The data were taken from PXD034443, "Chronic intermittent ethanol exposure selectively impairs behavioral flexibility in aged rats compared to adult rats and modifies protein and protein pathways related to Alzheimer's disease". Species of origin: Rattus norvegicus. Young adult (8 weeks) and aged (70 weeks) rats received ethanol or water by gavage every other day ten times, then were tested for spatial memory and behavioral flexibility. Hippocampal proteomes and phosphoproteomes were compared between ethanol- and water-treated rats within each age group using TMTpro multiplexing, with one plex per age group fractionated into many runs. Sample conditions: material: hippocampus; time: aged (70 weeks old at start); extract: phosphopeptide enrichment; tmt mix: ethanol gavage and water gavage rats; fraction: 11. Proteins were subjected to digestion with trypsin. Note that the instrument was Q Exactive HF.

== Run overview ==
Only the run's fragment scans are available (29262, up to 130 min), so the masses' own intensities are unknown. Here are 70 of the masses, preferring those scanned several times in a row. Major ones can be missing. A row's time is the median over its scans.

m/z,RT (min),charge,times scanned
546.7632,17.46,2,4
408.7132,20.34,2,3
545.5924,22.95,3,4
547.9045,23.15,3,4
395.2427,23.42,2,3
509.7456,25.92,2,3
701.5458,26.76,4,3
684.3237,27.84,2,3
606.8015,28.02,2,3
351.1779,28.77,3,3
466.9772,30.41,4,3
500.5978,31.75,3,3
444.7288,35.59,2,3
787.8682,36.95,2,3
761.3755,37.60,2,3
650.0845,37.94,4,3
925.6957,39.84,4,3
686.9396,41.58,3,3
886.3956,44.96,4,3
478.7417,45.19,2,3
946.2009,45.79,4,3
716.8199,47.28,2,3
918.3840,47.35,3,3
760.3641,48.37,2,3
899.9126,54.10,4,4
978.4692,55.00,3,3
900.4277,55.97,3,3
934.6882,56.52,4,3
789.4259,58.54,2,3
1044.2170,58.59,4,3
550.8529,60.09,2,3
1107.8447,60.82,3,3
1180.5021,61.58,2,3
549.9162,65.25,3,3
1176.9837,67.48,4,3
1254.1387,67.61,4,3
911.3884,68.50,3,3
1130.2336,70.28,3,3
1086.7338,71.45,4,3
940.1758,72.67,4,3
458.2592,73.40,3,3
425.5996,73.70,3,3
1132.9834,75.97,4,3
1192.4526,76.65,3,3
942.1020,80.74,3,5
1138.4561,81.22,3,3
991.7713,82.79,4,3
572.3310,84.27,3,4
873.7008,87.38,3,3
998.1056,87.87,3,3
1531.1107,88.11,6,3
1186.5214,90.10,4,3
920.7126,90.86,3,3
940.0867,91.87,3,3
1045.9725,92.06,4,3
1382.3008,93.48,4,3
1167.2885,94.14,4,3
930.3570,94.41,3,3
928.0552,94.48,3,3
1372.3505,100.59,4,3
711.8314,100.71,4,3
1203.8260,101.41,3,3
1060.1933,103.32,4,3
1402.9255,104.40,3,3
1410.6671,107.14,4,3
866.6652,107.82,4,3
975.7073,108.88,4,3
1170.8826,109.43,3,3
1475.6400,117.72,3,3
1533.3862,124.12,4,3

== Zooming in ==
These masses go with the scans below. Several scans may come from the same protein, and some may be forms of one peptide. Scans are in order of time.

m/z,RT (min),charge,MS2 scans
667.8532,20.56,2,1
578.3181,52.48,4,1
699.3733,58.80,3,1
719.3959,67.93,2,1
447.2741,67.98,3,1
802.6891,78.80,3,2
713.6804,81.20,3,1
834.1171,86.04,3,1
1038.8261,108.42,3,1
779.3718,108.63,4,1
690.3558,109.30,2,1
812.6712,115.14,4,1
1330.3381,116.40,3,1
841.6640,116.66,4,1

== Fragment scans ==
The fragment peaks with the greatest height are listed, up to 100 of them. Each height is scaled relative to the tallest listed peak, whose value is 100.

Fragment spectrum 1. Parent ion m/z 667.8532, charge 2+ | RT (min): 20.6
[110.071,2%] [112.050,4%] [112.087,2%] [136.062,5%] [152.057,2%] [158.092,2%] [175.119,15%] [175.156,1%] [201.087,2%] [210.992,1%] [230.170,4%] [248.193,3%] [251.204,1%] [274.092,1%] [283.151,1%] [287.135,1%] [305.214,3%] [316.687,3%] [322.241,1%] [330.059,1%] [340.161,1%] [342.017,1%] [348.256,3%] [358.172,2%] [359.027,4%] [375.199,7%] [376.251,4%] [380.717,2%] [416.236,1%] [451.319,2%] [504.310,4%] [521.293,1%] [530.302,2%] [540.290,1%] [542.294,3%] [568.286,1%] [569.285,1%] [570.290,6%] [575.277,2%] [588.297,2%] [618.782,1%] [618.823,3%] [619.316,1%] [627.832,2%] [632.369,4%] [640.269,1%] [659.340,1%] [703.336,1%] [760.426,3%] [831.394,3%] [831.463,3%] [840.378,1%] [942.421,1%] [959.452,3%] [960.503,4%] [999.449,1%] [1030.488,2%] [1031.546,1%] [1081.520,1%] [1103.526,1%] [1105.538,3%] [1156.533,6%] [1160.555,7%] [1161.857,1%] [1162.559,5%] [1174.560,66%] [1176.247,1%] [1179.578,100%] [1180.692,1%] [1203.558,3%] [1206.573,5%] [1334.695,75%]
Assignments:
- immonium R-NH3, 112.087
- y1-NH3, 158.092
- y1, 175.119
- y2-NH3, 287.135
- intact tag, 305.214
- a1, 348.256
- y3-NH3, 358.172
- y3, 375.199
- b1, 376.251
- b2, 504.310
- y5, 575.277
- b3, 632.369
- prec-NH3²⁺, 659.340
- y6, 703.336
- b4, 760.426
- y7, 831.394
- b5, 831.463
- y8-NH3, 942.421
- y8, 959.452
- b6, 960.503
- b7, 1031.546
- prec, 1334.695
Candidates, best first: {"(tmtpro)-AQQQAEAER": 0.99}
From: Plectin (Plec, P30427)

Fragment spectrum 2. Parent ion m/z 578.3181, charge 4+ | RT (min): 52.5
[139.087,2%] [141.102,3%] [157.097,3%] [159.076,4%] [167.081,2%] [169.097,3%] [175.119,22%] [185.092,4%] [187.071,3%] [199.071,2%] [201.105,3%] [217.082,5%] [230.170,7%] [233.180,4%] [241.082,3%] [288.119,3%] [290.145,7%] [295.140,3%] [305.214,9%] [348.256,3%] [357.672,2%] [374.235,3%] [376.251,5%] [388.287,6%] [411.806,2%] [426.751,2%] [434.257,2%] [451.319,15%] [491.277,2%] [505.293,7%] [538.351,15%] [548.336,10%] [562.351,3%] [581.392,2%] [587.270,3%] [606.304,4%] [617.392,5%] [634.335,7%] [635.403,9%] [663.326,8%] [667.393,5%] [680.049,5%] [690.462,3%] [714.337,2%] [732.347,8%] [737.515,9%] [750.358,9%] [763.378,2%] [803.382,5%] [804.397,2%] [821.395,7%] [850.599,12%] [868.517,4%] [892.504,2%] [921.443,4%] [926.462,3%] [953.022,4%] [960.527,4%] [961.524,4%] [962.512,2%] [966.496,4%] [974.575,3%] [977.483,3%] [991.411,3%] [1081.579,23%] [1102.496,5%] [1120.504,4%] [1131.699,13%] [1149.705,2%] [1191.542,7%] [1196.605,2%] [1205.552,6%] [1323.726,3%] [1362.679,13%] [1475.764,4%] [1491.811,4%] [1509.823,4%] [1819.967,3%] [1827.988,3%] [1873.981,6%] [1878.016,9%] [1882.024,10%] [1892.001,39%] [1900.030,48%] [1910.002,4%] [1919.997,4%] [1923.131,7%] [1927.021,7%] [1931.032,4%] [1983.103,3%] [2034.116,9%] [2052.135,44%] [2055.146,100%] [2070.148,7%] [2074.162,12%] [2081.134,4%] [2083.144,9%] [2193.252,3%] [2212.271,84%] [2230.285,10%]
Assignments:
- y1, 175.119
- y2, 290.145
- intact tag, 305.214
- b1, 737.515
- b2, 850.599
- y5-H2O, 962.512
- y6, 1081.579
- b5-H3PO4, 1131.699
- y7, 1196.605
- y9-H3PO4, 1362.679
- y10-H3PO4, 1475.764
- b9-H3PO4, 1923.131
Candidates, best first: {"(tmtpro)-K(tmtpro)LPS(ph)DTEK(tmtpro)EDR": 0.90}
From: Reticulon-4 (Rtn4, Q9JK11)

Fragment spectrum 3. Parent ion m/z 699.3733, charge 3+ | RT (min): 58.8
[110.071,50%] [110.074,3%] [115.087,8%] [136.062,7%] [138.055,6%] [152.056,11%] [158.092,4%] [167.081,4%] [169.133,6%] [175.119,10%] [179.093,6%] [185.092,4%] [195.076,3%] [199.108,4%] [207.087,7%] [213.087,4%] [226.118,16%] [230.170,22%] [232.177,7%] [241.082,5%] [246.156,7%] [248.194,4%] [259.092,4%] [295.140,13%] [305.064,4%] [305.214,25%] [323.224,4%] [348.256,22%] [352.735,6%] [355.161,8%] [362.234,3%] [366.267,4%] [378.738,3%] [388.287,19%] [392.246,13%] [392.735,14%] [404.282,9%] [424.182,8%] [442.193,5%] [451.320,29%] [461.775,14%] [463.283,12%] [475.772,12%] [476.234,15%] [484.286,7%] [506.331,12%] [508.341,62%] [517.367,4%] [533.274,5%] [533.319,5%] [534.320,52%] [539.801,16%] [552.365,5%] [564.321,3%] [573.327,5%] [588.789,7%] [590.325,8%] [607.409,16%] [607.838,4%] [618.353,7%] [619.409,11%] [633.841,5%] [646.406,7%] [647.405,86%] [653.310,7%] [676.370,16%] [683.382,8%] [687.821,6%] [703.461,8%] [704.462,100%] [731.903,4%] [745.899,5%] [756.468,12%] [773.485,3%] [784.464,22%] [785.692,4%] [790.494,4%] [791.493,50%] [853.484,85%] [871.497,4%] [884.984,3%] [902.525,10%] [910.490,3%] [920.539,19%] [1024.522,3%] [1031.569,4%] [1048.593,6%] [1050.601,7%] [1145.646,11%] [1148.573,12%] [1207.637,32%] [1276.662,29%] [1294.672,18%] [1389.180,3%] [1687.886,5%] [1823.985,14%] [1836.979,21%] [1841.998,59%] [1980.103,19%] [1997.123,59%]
Assignments:
- immonium H, 110.071
- internal-SP-H2O, 167.081
- internal-SP, 185.092
- internal-PQ, 226.118
- internal-HS(ph), 305.064
- intact tag, 305.214
- y4²⁺, 352.735
- internal-PQE, 355.161
- b1, 392.246
- b5²⁺, 392.735
- internal-PQES, 442.193
- y1, 451.320
- b2, 463.283
- b7-H3PO4²⁺, 475.772
- b6²⁺, 476.234
- y2, 508.341
- b3, 534.320
- b8-H3PO4²⁺, 539.801
- y8-H2O²⁺, 564.321
- y8²⁺, 573.327
- b8²⁺, 588.789
- y3, 607.409
- y9-H3PO4²⁺, 607.838
- a4, 619.409
- b4, 647.405
- b9²⁺, 653.310
- y10-H3PO4²⁺, 676.370
- b10-H2O²⁺, 687.821
- y4, 704.462
- b12-H3PO4²⁺, 745.899
- a5, 756.468
- y5-H2O, 773.485
- b5, 784.464
- y5, 791.493
- b6-H3PO4, 853.484
- y6-H2O, 902.525
- y6, 920.539
- y7-NH3, 1031.569
- y7, 1048.593
- y8, 1145.646
- b9-H3PO4, 1207.637
- b10-H3PO4, 1294.672
Candidates, best first: {"(tmtpro)-SAALHS(ph)PQESPVGK(tmtpro)": 0.99}
From: Reticulon-4 (Rtn4, Q9JK11)

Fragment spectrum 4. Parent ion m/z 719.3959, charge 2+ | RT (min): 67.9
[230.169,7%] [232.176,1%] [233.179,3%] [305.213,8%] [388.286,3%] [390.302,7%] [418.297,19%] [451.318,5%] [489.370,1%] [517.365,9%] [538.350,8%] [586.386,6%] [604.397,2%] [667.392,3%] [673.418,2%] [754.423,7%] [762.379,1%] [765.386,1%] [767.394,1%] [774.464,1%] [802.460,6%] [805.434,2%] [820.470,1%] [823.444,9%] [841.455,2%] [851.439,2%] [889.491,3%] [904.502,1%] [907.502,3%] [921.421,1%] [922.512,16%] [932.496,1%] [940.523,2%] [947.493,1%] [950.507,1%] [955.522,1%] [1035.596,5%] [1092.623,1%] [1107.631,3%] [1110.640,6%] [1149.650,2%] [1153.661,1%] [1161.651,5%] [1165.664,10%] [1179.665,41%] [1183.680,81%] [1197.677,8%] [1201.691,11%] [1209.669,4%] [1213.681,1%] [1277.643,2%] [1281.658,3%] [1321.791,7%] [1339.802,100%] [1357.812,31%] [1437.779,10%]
Assignments:
- intact tag, 305.213
- a1, 390.302
- b1, 418.297
- y1, 451.318
- a2, 489.370
- b2, 517.365
- y2, 538.350
- b3-H3PO4, 586.386
- y3, 667.392
- b4-H3PO4, 673.418
- y4, 754.423
- b5-H3PO4, 802.460
- y5-H3PO4, 823.444
- b6-H3PO4, 889.491
- y5, 921.421
- y6-H3PO4, 922.512
- prec, 1437.779
Candidates, best first: {"(tmtpro)-LVS(ph)SESK(tmtpro)": 0.85, "(tmtpro)-LVSS(ph)ESK(tmtpro)": 0.10}
From: Wolframin ER transmembrane glycoprotein (Wfs1, E9PT53)

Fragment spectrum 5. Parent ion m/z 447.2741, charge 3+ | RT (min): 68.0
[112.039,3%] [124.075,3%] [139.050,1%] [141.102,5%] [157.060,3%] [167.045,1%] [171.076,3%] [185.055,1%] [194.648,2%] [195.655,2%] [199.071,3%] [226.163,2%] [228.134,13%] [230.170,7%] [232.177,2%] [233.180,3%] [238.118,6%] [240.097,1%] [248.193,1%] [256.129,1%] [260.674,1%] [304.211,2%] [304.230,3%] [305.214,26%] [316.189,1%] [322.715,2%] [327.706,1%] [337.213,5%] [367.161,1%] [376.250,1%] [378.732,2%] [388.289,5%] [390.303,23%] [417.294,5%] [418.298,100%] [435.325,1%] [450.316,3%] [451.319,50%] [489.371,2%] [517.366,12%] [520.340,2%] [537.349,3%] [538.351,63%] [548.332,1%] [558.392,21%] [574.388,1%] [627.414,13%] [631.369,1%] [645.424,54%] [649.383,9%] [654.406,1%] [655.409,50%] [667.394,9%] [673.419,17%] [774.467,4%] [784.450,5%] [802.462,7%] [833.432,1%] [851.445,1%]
Assignments:
- internal-S(-h2o)S-H2O, 139.050
- internal-S(-h2o)S, 157.060
- y1²⁺, 226.163
- internal-VS(-h2o)S-H2O, 238.118
- internal-VS(-h2o)S, 256.129
- y2-H2O²⁺, 260.674
- intact tag, 305.214
- a1, 390.303
- b1, 418.298
- y1, 451.319
- a2, 489.371
- b2, 517.366
- y2-H2O, 520.340
- y2, 538.351
- a3, 558.392
- a4, 645.424
- y3-H2O, 649.383
- b4-H2O, 655.409
- y3, 667.394
- b4, 673.419
- a5, 774.467
- b5-H2O, 784.450
- b5, 802.462
Candidates, best first: {"(tmtpro)-LVS(-h2o)SESK(tmtpro)": 0.45, "(tmtpro)-LVSS(-h2o)ESK(tmtpro)": 0.40}
From: Wolframin ER transmembrane glycoprotein (Wfs1, E9PT53)

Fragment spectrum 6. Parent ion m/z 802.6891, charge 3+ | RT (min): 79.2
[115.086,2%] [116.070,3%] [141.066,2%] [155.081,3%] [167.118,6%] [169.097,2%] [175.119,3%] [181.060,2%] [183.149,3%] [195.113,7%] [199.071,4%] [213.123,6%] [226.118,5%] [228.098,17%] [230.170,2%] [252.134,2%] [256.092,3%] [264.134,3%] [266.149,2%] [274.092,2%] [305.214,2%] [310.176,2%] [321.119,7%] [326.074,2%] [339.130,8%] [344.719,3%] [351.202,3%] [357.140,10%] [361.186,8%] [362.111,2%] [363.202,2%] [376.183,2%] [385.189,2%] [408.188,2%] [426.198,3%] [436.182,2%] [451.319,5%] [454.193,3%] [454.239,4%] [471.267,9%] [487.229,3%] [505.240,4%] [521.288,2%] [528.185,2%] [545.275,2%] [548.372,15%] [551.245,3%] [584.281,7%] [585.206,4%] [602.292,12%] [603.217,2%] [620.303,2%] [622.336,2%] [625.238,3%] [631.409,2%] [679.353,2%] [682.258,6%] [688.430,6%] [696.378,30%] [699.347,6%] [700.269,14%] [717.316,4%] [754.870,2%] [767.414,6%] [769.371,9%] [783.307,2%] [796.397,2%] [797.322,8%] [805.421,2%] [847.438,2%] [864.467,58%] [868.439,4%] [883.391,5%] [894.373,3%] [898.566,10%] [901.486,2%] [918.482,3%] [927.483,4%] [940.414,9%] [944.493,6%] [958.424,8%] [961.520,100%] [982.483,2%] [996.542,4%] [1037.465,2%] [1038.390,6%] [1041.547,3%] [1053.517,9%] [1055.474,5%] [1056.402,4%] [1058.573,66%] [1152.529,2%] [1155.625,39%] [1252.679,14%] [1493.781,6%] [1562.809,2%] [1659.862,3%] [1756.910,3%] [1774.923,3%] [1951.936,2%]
Assignments:
- internal-GP, 155.081
- internal-PP-CO, 167.118
- internal-PA, 169.097
- y1, 175.119
- internal-PP, 195.113
- b2-H3PO4, 199.071
- internal-PQ, 226.118
- internal-GPP, 252.134
- b3-H3PO4, 256.092
- internal-PPA, 266.149
- a3, 326.074
- b4-H3PO4, 357.140
- internal-PPS(ph), 362.111
- internal-PPPA, 363.202
- b5-H3PO4, 454.193
- y4-NH3, 454.239
- y4, 471.267
- b6-H3PO4, 551.245
- internal-PPS(ph)PSG, 603.217
- y6-NH3, 679.353
- y6, 696.378
- y7, 767.414
- y8-NH3, 847.438
- y8, 864.467
- y19-H3PO4²⁺, 927.483
- y9-NH3, 944.493
- y9, 961.520
- y10-NH3, 1041.547
- b11-H3PO4, 1056.402
- y10, 1058.573
- y11, 1155.625
- y12, 1252.679
- y15, 1493.781
- y16-H3PO4, 1562.809
- y17-H3PO4, 1659.862
- y18-H3PO4, 1756.910
- y19, 1951.936
Candidates, best first: {"(ac)-S(ph)SGTPPPS(ph)PSGPPPPPAPQPQAR": 0.40, "(ac)-SSGT(ph)PPPS(ph)PSGPPPPPAPQPQAR": 0.35, "(ac)-SS(ph)GTPPPS(ph)PSGPPPPPAPQPQAR": 0.20}
From: Wolframin ER transmembrane glycoprotein (Wfs1, E9PT53)

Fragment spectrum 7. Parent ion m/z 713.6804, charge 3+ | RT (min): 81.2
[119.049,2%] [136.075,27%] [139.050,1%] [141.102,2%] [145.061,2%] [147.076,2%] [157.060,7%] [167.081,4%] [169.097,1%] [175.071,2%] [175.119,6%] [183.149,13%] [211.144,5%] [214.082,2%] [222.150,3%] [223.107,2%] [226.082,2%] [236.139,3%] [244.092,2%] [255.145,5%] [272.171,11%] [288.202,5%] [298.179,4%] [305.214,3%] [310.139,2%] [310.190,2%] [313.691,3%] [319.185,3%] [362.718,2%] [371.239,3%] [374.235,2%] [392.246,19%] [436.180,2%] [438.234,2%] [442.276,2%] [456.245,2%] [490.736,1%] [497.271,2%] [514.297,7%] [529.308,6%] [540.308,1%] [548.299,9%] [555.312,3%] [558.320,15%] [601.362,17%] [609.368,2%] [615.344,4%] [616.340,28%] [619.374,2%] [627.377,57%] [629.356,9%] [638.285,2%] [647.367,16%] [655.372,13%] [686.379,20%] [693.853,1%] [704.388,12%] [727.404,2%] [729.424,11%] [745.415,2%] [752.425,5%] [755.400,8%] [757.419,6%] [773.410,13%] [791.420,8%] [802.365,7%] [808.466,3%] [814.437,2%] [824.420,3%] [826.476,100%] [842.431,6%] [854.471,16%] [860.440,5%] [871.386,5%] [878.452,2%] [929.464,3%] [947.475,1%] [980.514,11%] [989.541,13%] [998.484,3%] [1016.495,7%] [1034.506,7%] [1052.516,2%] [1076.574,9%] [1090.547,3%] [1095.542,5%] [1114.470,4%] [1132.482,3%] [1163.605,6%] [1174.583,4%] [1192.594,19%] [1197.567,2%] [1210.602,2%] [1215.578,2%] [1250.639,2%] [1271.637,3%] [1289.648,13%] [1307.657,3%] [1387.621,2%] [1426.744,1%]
Assignments:
- immonium Y, 136.075
- internal-GS, 145.061
- internal-SS-CO, 147.076
- internal-SS-H2O, 157.060
- internal-SS, 175.071
- y1, 175.119
- internal-PI-CO, 183.149
- internal-PI, 211.144
- y2-NH3, 255.145
- y2, 272.171
- intact tag, 305.214
- y3, 371.239
- b1, 392.246
- y4, 442.276
- internal-PISSA, 456.245
- y5, 529.308
- b3-H3PO4, 548.299
- internal-PISSAV, 555.312
- y6, 616.340
- b4-H3PO4, 647.367
- b5-H3PO4, 704.388
- y7, 729.424
- b6-H3PO4, 791.420
- b5, 802.365
- y8-H2O, 808.466
- y8, 826.476
- b6-H2O, 871.386
- b7-H3PO4, 878.452
- y9, 989.541
- b9-H3PO4, 1052.516
- y10, 1076.574
- b9-H2O, 1132.482
- y11, 1163.605
- b10-H3PO4, 1215.578
- y12, 1250.639
Candidates, best first: {"(tmtpro)-SSS(ph)VGSSSSYPISSAVPR": 0.70, "(tmtpro)-SS(ph)SVGSSSSYPISSAVPR": 0.30}
From: Plectin (Plec, P30427)

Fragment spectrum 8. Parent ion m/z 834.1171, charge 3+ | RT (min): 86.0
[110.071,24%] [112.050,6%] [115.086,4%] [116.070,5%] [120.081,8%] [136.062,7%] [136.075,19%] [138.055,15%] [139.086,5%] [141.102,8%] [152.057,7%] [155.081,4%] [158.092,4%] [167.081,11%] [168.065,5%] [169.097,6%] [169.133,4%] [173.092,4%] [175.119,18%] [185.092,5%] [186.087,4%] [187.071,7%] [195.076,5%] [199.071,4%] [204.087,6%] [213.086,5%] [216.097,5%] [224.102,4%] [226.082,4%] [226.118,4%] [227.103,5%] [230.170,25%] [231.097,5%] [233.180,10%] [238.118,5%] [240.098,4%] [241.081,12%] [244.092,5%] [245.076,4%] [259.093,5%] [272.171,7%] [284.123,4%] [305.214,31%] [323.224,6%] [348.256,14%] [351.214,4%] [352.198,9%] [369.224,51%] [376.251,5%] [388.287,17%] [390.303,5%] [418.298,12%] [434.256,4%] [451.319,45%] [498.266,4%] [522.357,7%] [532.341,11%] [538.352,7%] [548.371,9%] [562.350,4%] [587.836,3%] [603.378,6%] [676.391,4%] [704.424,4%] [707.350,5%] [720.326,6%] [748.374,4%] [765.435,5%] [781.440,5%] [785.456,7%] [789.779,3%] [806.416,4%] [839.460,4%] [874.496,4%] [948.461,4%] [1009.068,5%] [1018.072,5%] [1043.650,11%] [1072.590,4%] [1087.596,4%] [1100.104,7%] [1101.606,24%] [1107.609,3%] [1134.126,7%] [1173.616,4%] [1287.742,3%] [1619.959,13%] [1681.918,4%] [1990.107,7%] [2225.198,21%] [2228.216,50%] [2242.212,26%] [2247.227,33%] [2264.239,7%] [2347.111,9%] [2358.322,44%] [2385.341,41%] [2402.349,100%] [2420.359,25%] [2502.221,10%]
Assignments:
- y1-NH3, 158.092
- y1, 175.119
- y2, 272.171
- intact tag, 305.214
- y3-H2O, 351.214
- y3-NH3, 352.198
- y3, 369.224
- a1, 390.303
- b1, 418.298
- y4, 498.266
- b2, 532.341
- b3, 603.378
- b4, 704.424
- b6-H3PO4, 874.496
- y6, 1043.650
Candidates, best first: {"(tmtpro)-LNATT(ph)SLEQDK(tmtpro)IEPPR": 0.50, "(tmtpro)-LNATTS(ph)LEQDK(tmtpro)IEPPR": 0.45}
From: Wolframin ER transmembrane glycoprotein (Wfs1, E9PT53)

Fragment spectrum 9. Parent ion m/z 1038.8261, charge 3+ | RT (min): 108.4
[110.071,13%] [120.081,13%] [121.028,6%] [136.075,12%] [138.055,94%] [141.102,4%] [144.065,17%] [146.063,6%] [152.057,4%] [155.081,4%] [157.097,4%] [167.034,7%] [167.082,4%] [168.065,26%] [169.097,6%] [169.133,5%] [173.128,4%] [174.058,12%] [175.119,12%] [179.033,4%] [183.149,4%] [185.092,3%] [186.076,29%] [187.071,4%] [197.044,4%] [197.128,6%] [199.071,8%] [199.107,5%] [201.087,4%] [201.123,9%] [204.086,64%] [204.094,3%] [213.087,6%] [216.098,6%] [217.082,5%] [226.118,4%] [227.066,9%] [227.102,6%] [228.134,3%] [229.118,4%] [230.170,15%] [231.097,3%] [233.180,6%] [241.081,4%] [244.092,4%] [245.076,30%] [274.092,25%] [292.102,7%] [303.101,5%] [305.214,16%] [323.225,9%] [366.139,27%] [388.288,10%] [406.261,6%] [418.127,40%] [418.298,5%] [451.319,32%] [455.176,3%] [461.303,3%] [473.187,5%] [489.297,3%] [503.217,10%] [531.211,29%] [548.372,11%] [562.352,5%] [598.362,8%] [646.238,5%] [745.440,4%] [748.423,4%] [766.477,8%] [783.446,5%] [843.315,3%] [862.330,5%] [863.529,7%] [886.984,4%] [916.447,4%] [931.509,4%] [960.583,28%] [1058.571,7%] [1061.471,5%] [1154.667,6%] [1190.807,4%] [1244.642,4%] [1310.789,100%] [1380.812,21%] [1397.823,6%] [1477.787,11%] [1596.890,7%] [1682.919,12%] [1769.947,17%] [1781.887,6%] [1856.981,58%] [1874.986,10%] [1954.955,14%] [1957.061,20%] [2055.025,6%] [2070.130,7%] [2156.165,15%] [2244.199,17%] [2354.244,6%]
Assignments:
- immonium F, 120.081
- a1, 146.063
- b1, 174.058
- b2, 303.101
- intact tag, 305.214
- b3, 418.127
- y1, 451.319
- internal-EDID, 473.187
- a4, 503.217
- b4, 531.211
- b5, 646.238
- y4, 766.477
- b7-H2O, 843.315
- y5, 863.529
- y6, 960.583
- y9, 1310.789
- y10, 1397.823
- y13-H3PO4, 1682.919
- y14-H3PO4, 1769.947
- y15-H3PO4, 1856.981
- y15, 1954.955
- y18-H3PO4, 2156.165
Candidates, best first: {"(ac)-MEDIDQSSLVSSS(ph)TDSPPRPPPAFK(tmtpro)": 0.30, "(ac)-MEDIDQSSLVSSSTDS(ph)PPRPPPAFK(tmtpro)": 0.30, "(ac)-MEDIDQSSLVSSST(ph)DSPPRPPPAFK(tmtpro)": 0.15, "(ac)-MEDIDQSS(ph)LVSSSTDSPPRPPPAFK(tmtpro)": 0.10}
From: Reticulon-4 (Rtn4, Q9JK11)

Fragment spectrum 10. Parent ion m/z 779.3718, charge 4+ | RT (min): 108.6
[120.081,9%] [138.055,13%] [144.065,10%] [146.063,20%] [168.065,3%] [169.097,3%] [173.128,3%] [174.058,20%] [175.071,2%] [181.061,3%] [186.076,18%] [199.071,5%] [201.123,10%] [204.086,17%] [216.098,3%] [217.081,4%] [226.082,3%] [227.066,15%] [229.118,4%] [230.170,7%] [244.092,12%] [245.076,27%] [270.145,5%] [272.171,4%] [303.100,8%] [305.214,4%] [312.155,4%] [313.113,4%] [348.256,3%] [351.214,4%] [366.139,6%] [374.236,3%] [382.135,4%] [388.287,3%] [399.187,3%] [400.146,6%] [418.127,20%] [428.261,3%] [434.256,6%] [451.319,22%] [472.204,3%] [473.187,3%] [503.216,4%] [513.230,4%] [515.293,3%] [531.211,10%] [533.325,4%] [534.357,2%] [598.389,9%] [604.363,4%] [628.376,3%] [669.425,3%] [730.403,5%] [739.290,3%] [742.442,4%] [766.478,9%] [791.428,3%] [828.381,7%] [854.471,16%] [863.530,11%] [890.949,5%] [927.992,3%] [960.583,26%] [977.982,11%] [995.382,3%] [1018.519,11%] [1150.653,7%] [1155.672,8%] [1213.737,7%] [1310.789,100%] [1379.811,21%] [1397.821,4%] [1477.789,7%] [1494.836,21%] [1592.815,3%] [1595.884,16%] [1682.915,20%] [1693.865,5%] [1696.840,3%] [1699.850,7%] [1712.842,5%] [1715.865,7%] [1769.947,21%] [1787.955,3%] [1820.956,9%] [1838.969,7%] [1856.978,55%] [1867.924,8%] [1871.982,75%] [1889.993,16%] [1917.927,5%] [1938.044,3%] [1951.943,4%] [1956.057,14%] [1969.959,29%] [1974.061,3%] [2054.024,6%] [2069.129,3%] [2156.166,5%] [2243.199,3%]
Assignments:
- immonium F, 120.081
- a1, 146.063
- internal-PA, 169.097
- internal-SL-CO, 173.128
- b1, 174.058
- internal-SS, 175.071
- internal-TD-H2O, 199.071
- internal-SL, 201.123
- internal-QS, 216.098
- internal-TD, 217.081
- internal-ED-H2O, 227.066
- internal-DI, 229.118
- internal-DQ, 244.092
- internal-ED, 245.076
- b2, 303.100
- intact tag, 305.214
- internal-PPR, 351.214
- b3, 418.127
- y1, 451.319
- internal-DIDQ, 472.204
- internal-EDID, 473.187
- a4, 503.216
- b4, 531.211
- y2, 598.389
- y3, 669.425
- y4, 766.478
- y5, 863.530
- y13²⁺, 890.949
- y6, 960.583
- y15²⁺, 977.982
- y16-H2O²⁺, 1018.519
- y8, 1213.737
- y9, 1310.789
- y10-H3PO4, 1379.811
- y10, 1477.789
- y11-H3PO4, 1494.836
- y11, 1592.815
- y12-H3PO4, 1595.884
- y13-H3PO4, 1682.915
- y12, 1693.865
- y14-H3PO4, 1769.947
- y15-H3PO4, 1856.978
- y14, 1867.924
- y16-H3PO4, 1956.057
- y16, 2054.024
- y17-H3PO4, 2069.129
- y18-H3PO4, 2156.166
- y19-H3PO4, 2243.199
Candidates, best first: {"(ac)-MEDIDQSSLVSSSTDS(ph)PPRPPPAFK(tmtpro)": 0.95}
From: Reticulon-4 (Rtn4, Q9JK11)

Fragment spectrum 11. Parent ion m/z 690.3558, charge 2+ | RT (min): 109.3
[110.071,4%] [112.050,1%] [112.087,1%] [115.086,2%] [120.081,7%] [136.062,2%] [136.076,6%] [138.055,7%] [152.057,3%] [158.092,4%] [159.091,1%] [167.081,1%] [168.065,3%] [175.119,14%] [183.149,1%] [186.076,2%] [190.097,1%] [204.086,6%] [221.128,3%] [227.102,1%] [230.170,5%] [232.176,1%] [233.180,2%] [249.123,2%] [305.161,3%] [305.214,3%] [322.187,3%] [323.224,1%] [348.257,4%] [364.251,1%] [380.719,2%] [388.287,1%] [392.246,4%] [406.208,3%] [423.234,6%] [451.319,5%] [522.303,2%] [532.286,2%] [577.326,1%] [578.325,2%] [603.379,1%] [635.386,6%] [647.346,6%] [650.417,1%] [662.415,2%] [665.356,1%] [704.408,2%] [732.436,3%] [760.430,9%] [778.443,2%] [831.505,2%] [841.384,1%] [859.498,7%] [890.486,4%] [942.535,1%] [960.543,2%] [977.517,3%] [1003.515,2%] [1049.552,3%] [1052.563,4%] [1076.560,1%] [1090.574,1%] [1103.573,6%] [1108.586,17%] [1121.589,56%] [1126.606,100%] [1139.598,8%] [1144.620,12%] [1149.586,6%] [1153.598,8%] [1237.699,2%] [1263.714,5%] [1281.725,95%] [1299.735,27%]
Assignments:
- immonium R-NH3, 112.087
- immonium F, 120.081
- y1-NH3, 158.092
- immonium W, 159.091
- y1, 175.119
- y2-NH3, 305.161
- intact tag, 305.214
- y2, 322.187
- a1, 364.251
- b1, 392.246
- y3-NH3, 406.208
- y3, 423.234
- y4, 522.303
- b2, 578.325
- y5, 635.386
- b3-H3PO4, 647.346
- y6-H3PO4, 704.408
- b4-H3PO4, 760.430
- b5-H3PO4, 859.498
- y7-H3PO4, 890.486
- b6-H3PO4, 960.543
Candidates, best first: {"(tmtpro)-SWS(ph)LVTFR": 0.99}
From: Plectin (Plec, P30427)

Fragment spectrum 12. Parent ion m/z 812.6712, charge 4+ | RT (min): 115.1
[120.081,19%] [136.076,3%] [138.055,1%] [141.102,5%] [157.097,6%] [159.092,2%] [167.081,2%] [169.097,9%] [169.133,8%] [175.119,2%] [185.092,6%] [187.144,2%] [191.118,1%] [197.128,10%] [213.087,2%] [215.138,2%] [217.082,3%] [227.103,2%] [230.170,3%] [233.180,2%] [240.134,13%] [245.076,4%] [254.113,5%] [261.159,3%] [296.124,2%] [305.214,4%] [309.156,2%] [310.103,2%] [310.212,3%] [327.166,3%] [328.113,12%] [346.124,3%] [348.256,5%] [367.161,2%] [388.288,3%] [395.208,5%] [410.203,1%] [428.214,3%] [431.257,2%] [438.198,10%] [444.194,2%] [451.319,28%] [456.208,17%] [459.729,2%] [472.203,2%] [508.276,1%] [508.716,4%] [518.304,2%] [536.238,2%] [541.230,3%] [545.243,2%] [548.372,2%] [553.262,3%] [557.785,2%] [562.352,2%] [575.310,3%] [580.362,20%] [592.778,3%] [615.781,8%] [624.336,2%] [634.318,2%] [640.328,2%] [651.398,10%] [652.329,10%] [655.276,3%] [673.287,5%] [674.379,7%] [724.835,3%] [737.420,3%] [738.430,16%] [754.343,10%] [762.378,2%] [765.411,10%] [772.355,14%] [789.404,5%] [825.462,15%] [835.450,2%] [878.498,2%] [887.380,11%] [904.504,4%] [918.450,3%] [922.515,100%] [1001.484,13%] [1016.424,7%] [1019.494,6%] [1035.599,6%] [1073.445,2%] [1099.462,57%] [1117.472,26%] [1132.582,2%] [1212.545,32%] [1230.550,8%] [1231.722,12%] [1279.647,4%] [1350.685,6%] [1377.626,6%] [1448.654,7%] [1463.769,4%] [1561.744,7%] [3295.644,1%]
Assignments:
- immonium F, 120.081
- internal-PA-CO, 141.102
- internal-PS-CO, 157.097
- internal-PS-H2O, 167.081
- internal-PA, 169.097
- internal-PV-CO, 169.133
- internal-PS, 185.092
- internal-TL-CO, 187.144
- internal-PV, 197.128
- internal-TL, 215.138
- internal-SE, 217.082
- internal-EP, 227.103
- internal-PAA, 240.134
- internal-DE, 245.076
- internal-LF, 261.159
- intact tag, 305.214
- internal-PVI, 310.212
- internal-PAAS, 327.166
- internal-DET-H2O, 328.113
- internal-DET, 346.124
- b2-H3PO4, 431.257
- y1, 451.319
- internal-PAASE, 456.208
- internal-PSSAE, 472.203
- y7²⁺, 518.304
- internal-PAASEP, 553.262
- y2-H2O, 562.352
- b4-H3PO4, 575.310
- y2, 580.362
- y3, 651.398
- b4-H2O, 655.276
- b4, 673.287
- b5-H3PO4, 674.379
- y4, 738.430
- b5-H2O, 754.343
- b5, 772.355
- b6-H3PO4, 789.404
- y5, 825.462
- y14-NH3²⁺, 835.450
- b6, 887.380
- y6-H2O, 904.504
- b7-H3PO4, 918.450
- y6, 922.515
- b7, 1016.424
- b8-H3PO4, 1019.494
- y7, 1035.599
- b8-H2O, 1099.462
- b8, 1117.472
- b9-H3PO4, 1132.582
- b9-H2O, 1212.545
- b9, 1230.550
- y9, 1231.722
- b10-H3PO4, 1279.647
- b11-H3PO4, 1350.685
- b10, 1377.626
- b11, 1448.654
- b12-H3PO4, 1463.769
- b12, 1561.744
Candidates, best first: {"(tmtpro)-GS(ph)GSVDETLFALPAASEPVIPSSAEK(tmtpro)": 0.95}
From: Reticulon-4 (Rtn4, Q9JK11)

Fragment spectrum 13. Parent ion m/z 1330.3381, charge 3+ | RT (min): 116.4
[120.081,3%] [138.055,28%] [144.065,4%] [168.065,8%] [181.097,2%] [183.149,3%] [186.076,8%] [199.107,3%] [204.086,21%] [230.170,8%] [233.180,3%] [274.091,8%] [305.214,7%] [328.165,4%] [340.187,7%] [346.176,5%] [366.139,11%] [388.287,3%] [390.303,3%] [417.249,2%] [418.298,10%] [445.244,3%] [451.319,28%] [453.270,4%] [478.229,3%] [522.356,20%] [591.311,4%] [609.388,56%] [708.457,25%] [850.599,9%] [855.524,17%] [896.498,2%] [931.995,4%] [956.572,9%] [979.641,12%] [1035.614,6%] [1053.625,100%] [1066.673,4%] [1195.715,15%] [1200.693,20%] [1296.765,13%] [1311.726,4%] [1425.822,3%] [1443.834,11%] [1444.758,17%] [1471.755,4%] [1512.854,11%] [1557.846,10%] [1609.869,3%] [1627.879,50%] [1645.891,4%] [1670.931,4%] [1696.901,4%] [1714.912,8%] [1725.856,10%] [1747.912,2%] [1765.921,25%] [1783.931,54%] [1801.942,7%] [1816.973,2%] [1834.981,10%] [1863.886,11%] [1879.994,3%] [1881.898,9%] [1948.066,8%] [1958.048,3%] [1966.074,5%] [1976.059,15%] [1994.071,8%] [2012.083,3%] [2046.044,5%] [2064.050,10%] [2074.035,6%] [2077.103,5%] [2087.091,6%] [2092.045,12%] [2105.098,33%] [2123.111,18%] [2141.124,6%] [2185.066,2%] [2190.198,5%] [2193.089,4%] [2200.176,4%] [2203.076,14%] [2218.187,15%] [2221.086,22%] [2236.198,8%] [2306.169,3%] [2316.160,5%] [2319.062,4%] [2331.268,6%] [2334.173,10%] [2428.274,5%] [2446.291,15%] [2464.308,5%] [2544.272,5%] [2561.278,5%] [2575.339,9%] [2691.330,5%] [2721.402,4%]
Assignments:
- immonium F, 120.081
- internal-PT-H2O, 181.097
- internal-PT, 199.107
- intact tag, 305.214
- internal-FPT-H2O, 328.165
- internal-PIE, 340.187
- internal-FPT, 346.176
- a1, 390.303
- b1, 418.298
- internal-PTFV, 445.244
- y1, 451.319
- internal-PIEI, 453.270
- y2, 522.356
- y3, 609.388
- y4, 708.457
- b2, 850.599
- y5, 855.524
- y6, 956.572
- b3, 979.641
- y7-H2O, 1035.614
- y7, 1053.625
- b4, 1066.673
- b5, 1195.715
- y8, 1200.693
- b6, 1296.765
- y9-H2O, 1311.726
- b7-H2O, 1425.822
- b7, 1443.834
- y10, 1444.758
- b8-H3PO4, 1512.854
- y11, 1557.846
- b9-H3PO4, 1627.879
- y12, 1670.931
- b10-H3PO4, 1714.912
- b9, 1725.856
- b11-H3PO4, 1881.898
- b13-H3PO4, 2092.045
- b14-H3PO4, 2221.086
- b14, 2319.062
- b15-H3PO4, 2334.173
- b18-H3PO4, 2691.330
Candidates, best first: {"(tmtpro)-IK(tmtpro)ESETFS(ph)DSS(ph)PIEIIDEFPTFVSAK(tmtpro)": 0.50, "(tmtpro)-IK(tmtpro)ESETFSDS(ph)S(ph)PIEIIDEFPTFVSAK(tmtpro)": 0.45}
From: Reticulon-4 (Rtn4, Q9JK11)

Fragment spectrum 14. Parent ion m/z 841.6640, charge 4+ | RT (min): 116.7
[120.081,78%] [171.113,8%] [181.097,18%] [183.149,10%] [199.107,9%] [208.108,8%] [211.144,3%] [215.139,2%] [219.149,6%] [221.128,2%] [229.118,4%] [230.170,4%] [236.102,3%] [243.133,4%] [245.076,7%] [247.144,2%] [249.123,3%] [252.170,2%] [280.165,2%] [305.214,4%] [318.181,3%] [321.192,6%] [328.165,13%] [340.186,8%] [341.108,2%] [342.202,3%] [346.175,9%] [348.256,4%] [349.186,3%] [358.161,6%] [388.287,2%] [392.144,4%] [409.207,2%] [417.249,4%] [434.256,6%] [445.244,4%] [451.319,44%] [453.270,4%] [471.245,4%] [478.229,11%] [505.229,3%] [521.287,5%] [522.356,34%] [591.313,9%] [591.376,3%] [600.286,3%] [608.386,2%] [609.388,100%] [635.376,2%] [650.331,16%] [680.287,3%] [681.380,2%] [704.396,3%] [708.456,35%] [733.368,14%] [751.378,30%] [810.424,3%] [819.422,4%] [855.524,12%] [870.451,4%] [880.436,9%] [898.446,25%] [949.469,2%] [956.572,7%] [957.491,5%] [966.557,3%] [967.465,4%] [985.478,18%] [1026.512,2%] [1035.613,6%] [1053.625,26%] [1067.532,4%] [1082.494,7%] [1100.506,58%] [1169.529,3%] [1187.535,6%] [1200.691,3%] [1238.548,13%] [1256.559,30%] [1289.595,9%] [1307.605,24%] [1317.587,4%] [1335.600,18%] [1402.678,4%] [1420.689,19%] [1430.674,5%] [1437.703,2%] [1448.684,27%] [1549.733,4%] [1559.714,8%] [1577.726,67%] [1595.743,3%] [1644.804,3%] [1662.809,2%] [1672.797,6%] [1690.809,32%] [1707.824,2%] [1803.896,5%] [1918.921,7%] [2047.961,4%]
Assignments:
- immonium F, 120.081
- internal-PT-CO, 171.113
- internal-PT-H2O, 181.097
- internal-PI-CO, 183.149
- internal-PT, 199.107
- internal-PI, 211.144
- internal-IE-CO, 215.139
- internal-FV-CO, 219.149
- internal-TF-CO, 221.128
- internal-ID, 229.118
- internal-IE, 243.133
- internal-DE, 245.076
- internal-FV, 247.144
- internal-TF, 249.123
- intact tag, 305.214
- internal-FPT-H2O, 328.165
- internal-PIE, 340.186
- internal-IID, 342.202
- internal-FPT, 346.175
- internal-IDE, 358.161
- internal-DEF, 392.144
- b1, 434.256
- internal-PTFV, 445.244
- y1, 451.319
- internal-PIEI, 453.270
- internal-EIID, 471.245
- internal-IDEF, 505.229
- b2, 521.287
- y2, 522.356
- y3-H2O, 591.376
- y3, 609.388
- b3, 650.331
- internal-PIEIID, 681.380
- y4, 708.456
- b4-H2O, 733.368
- b4, 751.378
- y5, 855.524
- a5, 870.451
- b5-H2O, 880.436
- b5, 898.446
- y6, 956.572
- b6-H2O, 967.465
- b6, 985.478
- y7-H2O, 1035.613
- y7, 1053.625
- b7-H2O, 1082.494
- b7, 1100.506
- b8-H2O, 1169.529
- b8, 1187.535
- y8, 1200.691
- b9-H3PO4, 1256.559
- b12-H3PO4, 1595.743
Candidates, best first: {"(tmtpro)-ESETFSDSS(ph)PIEIIDEFPTFVSAK(tmtpro)": 0.98}
From: Reticulon-4 (Rtn4, Q9JK11)

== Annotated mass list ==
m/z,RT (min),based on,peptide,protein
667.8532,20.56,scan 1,(tmtpro)-AQQQAEAER,Plec
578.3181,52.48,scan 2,(tmtpro)-K(tmtpro)LPS(ph)DTEK(tmtpro)EDR,Rtn4
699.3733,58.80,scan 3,(tmtpro)-SAALHS(ph)PQESPVGK(tmtpro),Rtn4
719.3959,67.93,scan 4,(tmtpro)-LVS(ph)SESK(tmtpro) (site uncertain),Wfs1
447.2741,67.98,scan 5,(tmtpro)-LVS(-h2o)SESK(tmtpro) (site uncertain),Wfs1
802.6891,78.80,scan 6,(ac)-S(ph)SGTPPPS(ph)PSGPPPPPAPQPQAR (site uncertain),Wfs1
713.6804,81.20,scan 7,(tmtpro)-SSS(ph)VGSSSSYPISSAVPR (site uncertain),Plec
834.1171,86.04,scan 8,(tmtpro)-LNATT(ph)SLEQDK(tmtpro)IEPPR (site uncertain),Wfs1
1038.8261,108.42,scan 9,(ac)-MEDIDQSSLVSSS(ph)TDSPPRPPPAFK(tmtpro) (site uncertain),Rtn4
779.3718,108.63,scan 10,(ac)-MEDIDQSSLVSSSTDS(ph)PPRPPPAFK(tmtpro),Rtn4
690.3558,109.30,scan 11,(tmtpro)-SWS(ph)LVTFR,Plec
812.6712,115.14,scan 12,(tmtpro)-GS(ph)GSVDETLFALPAASEPVIPSSAEK(tmtpro),Rtn4
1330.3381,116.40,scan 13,(tmtpro)-IK(tmtpro)ESETFS(ph)DSS(ph)PIEIIDEFPTFVSAK(tmtpro) (site uncertain),Rtn4
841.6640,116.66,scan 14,(tmtpro)-ESETFSDSS(ph)PIEIIDEFPTFVSAK(tmtpro),Rtn4

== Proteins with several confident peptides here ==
- Scans 1, 7 and 11: 3 peptides of Plectin (Plec, P30427). These scans cover residues 1048-1055, 1754-1762 and 4387-4404 of its 4687 residues.
- Scans 2, 3, 9, 10, 12, 13 and 14: 6 peptides of Reticulon-4 (Rtn4, Q9JK11). These scans cover residues 1-25, 168-193, 324-337, 827-852 and 951-961 of its 1163 residues.
- Scans 4, 5, 6 and 8: 3 peptides of Wolframin ER transmembrane glycoprotein (Wfs1, E9PT53). These scans cover residues 55-77, 80-95 and 287-293 of its 943 residues.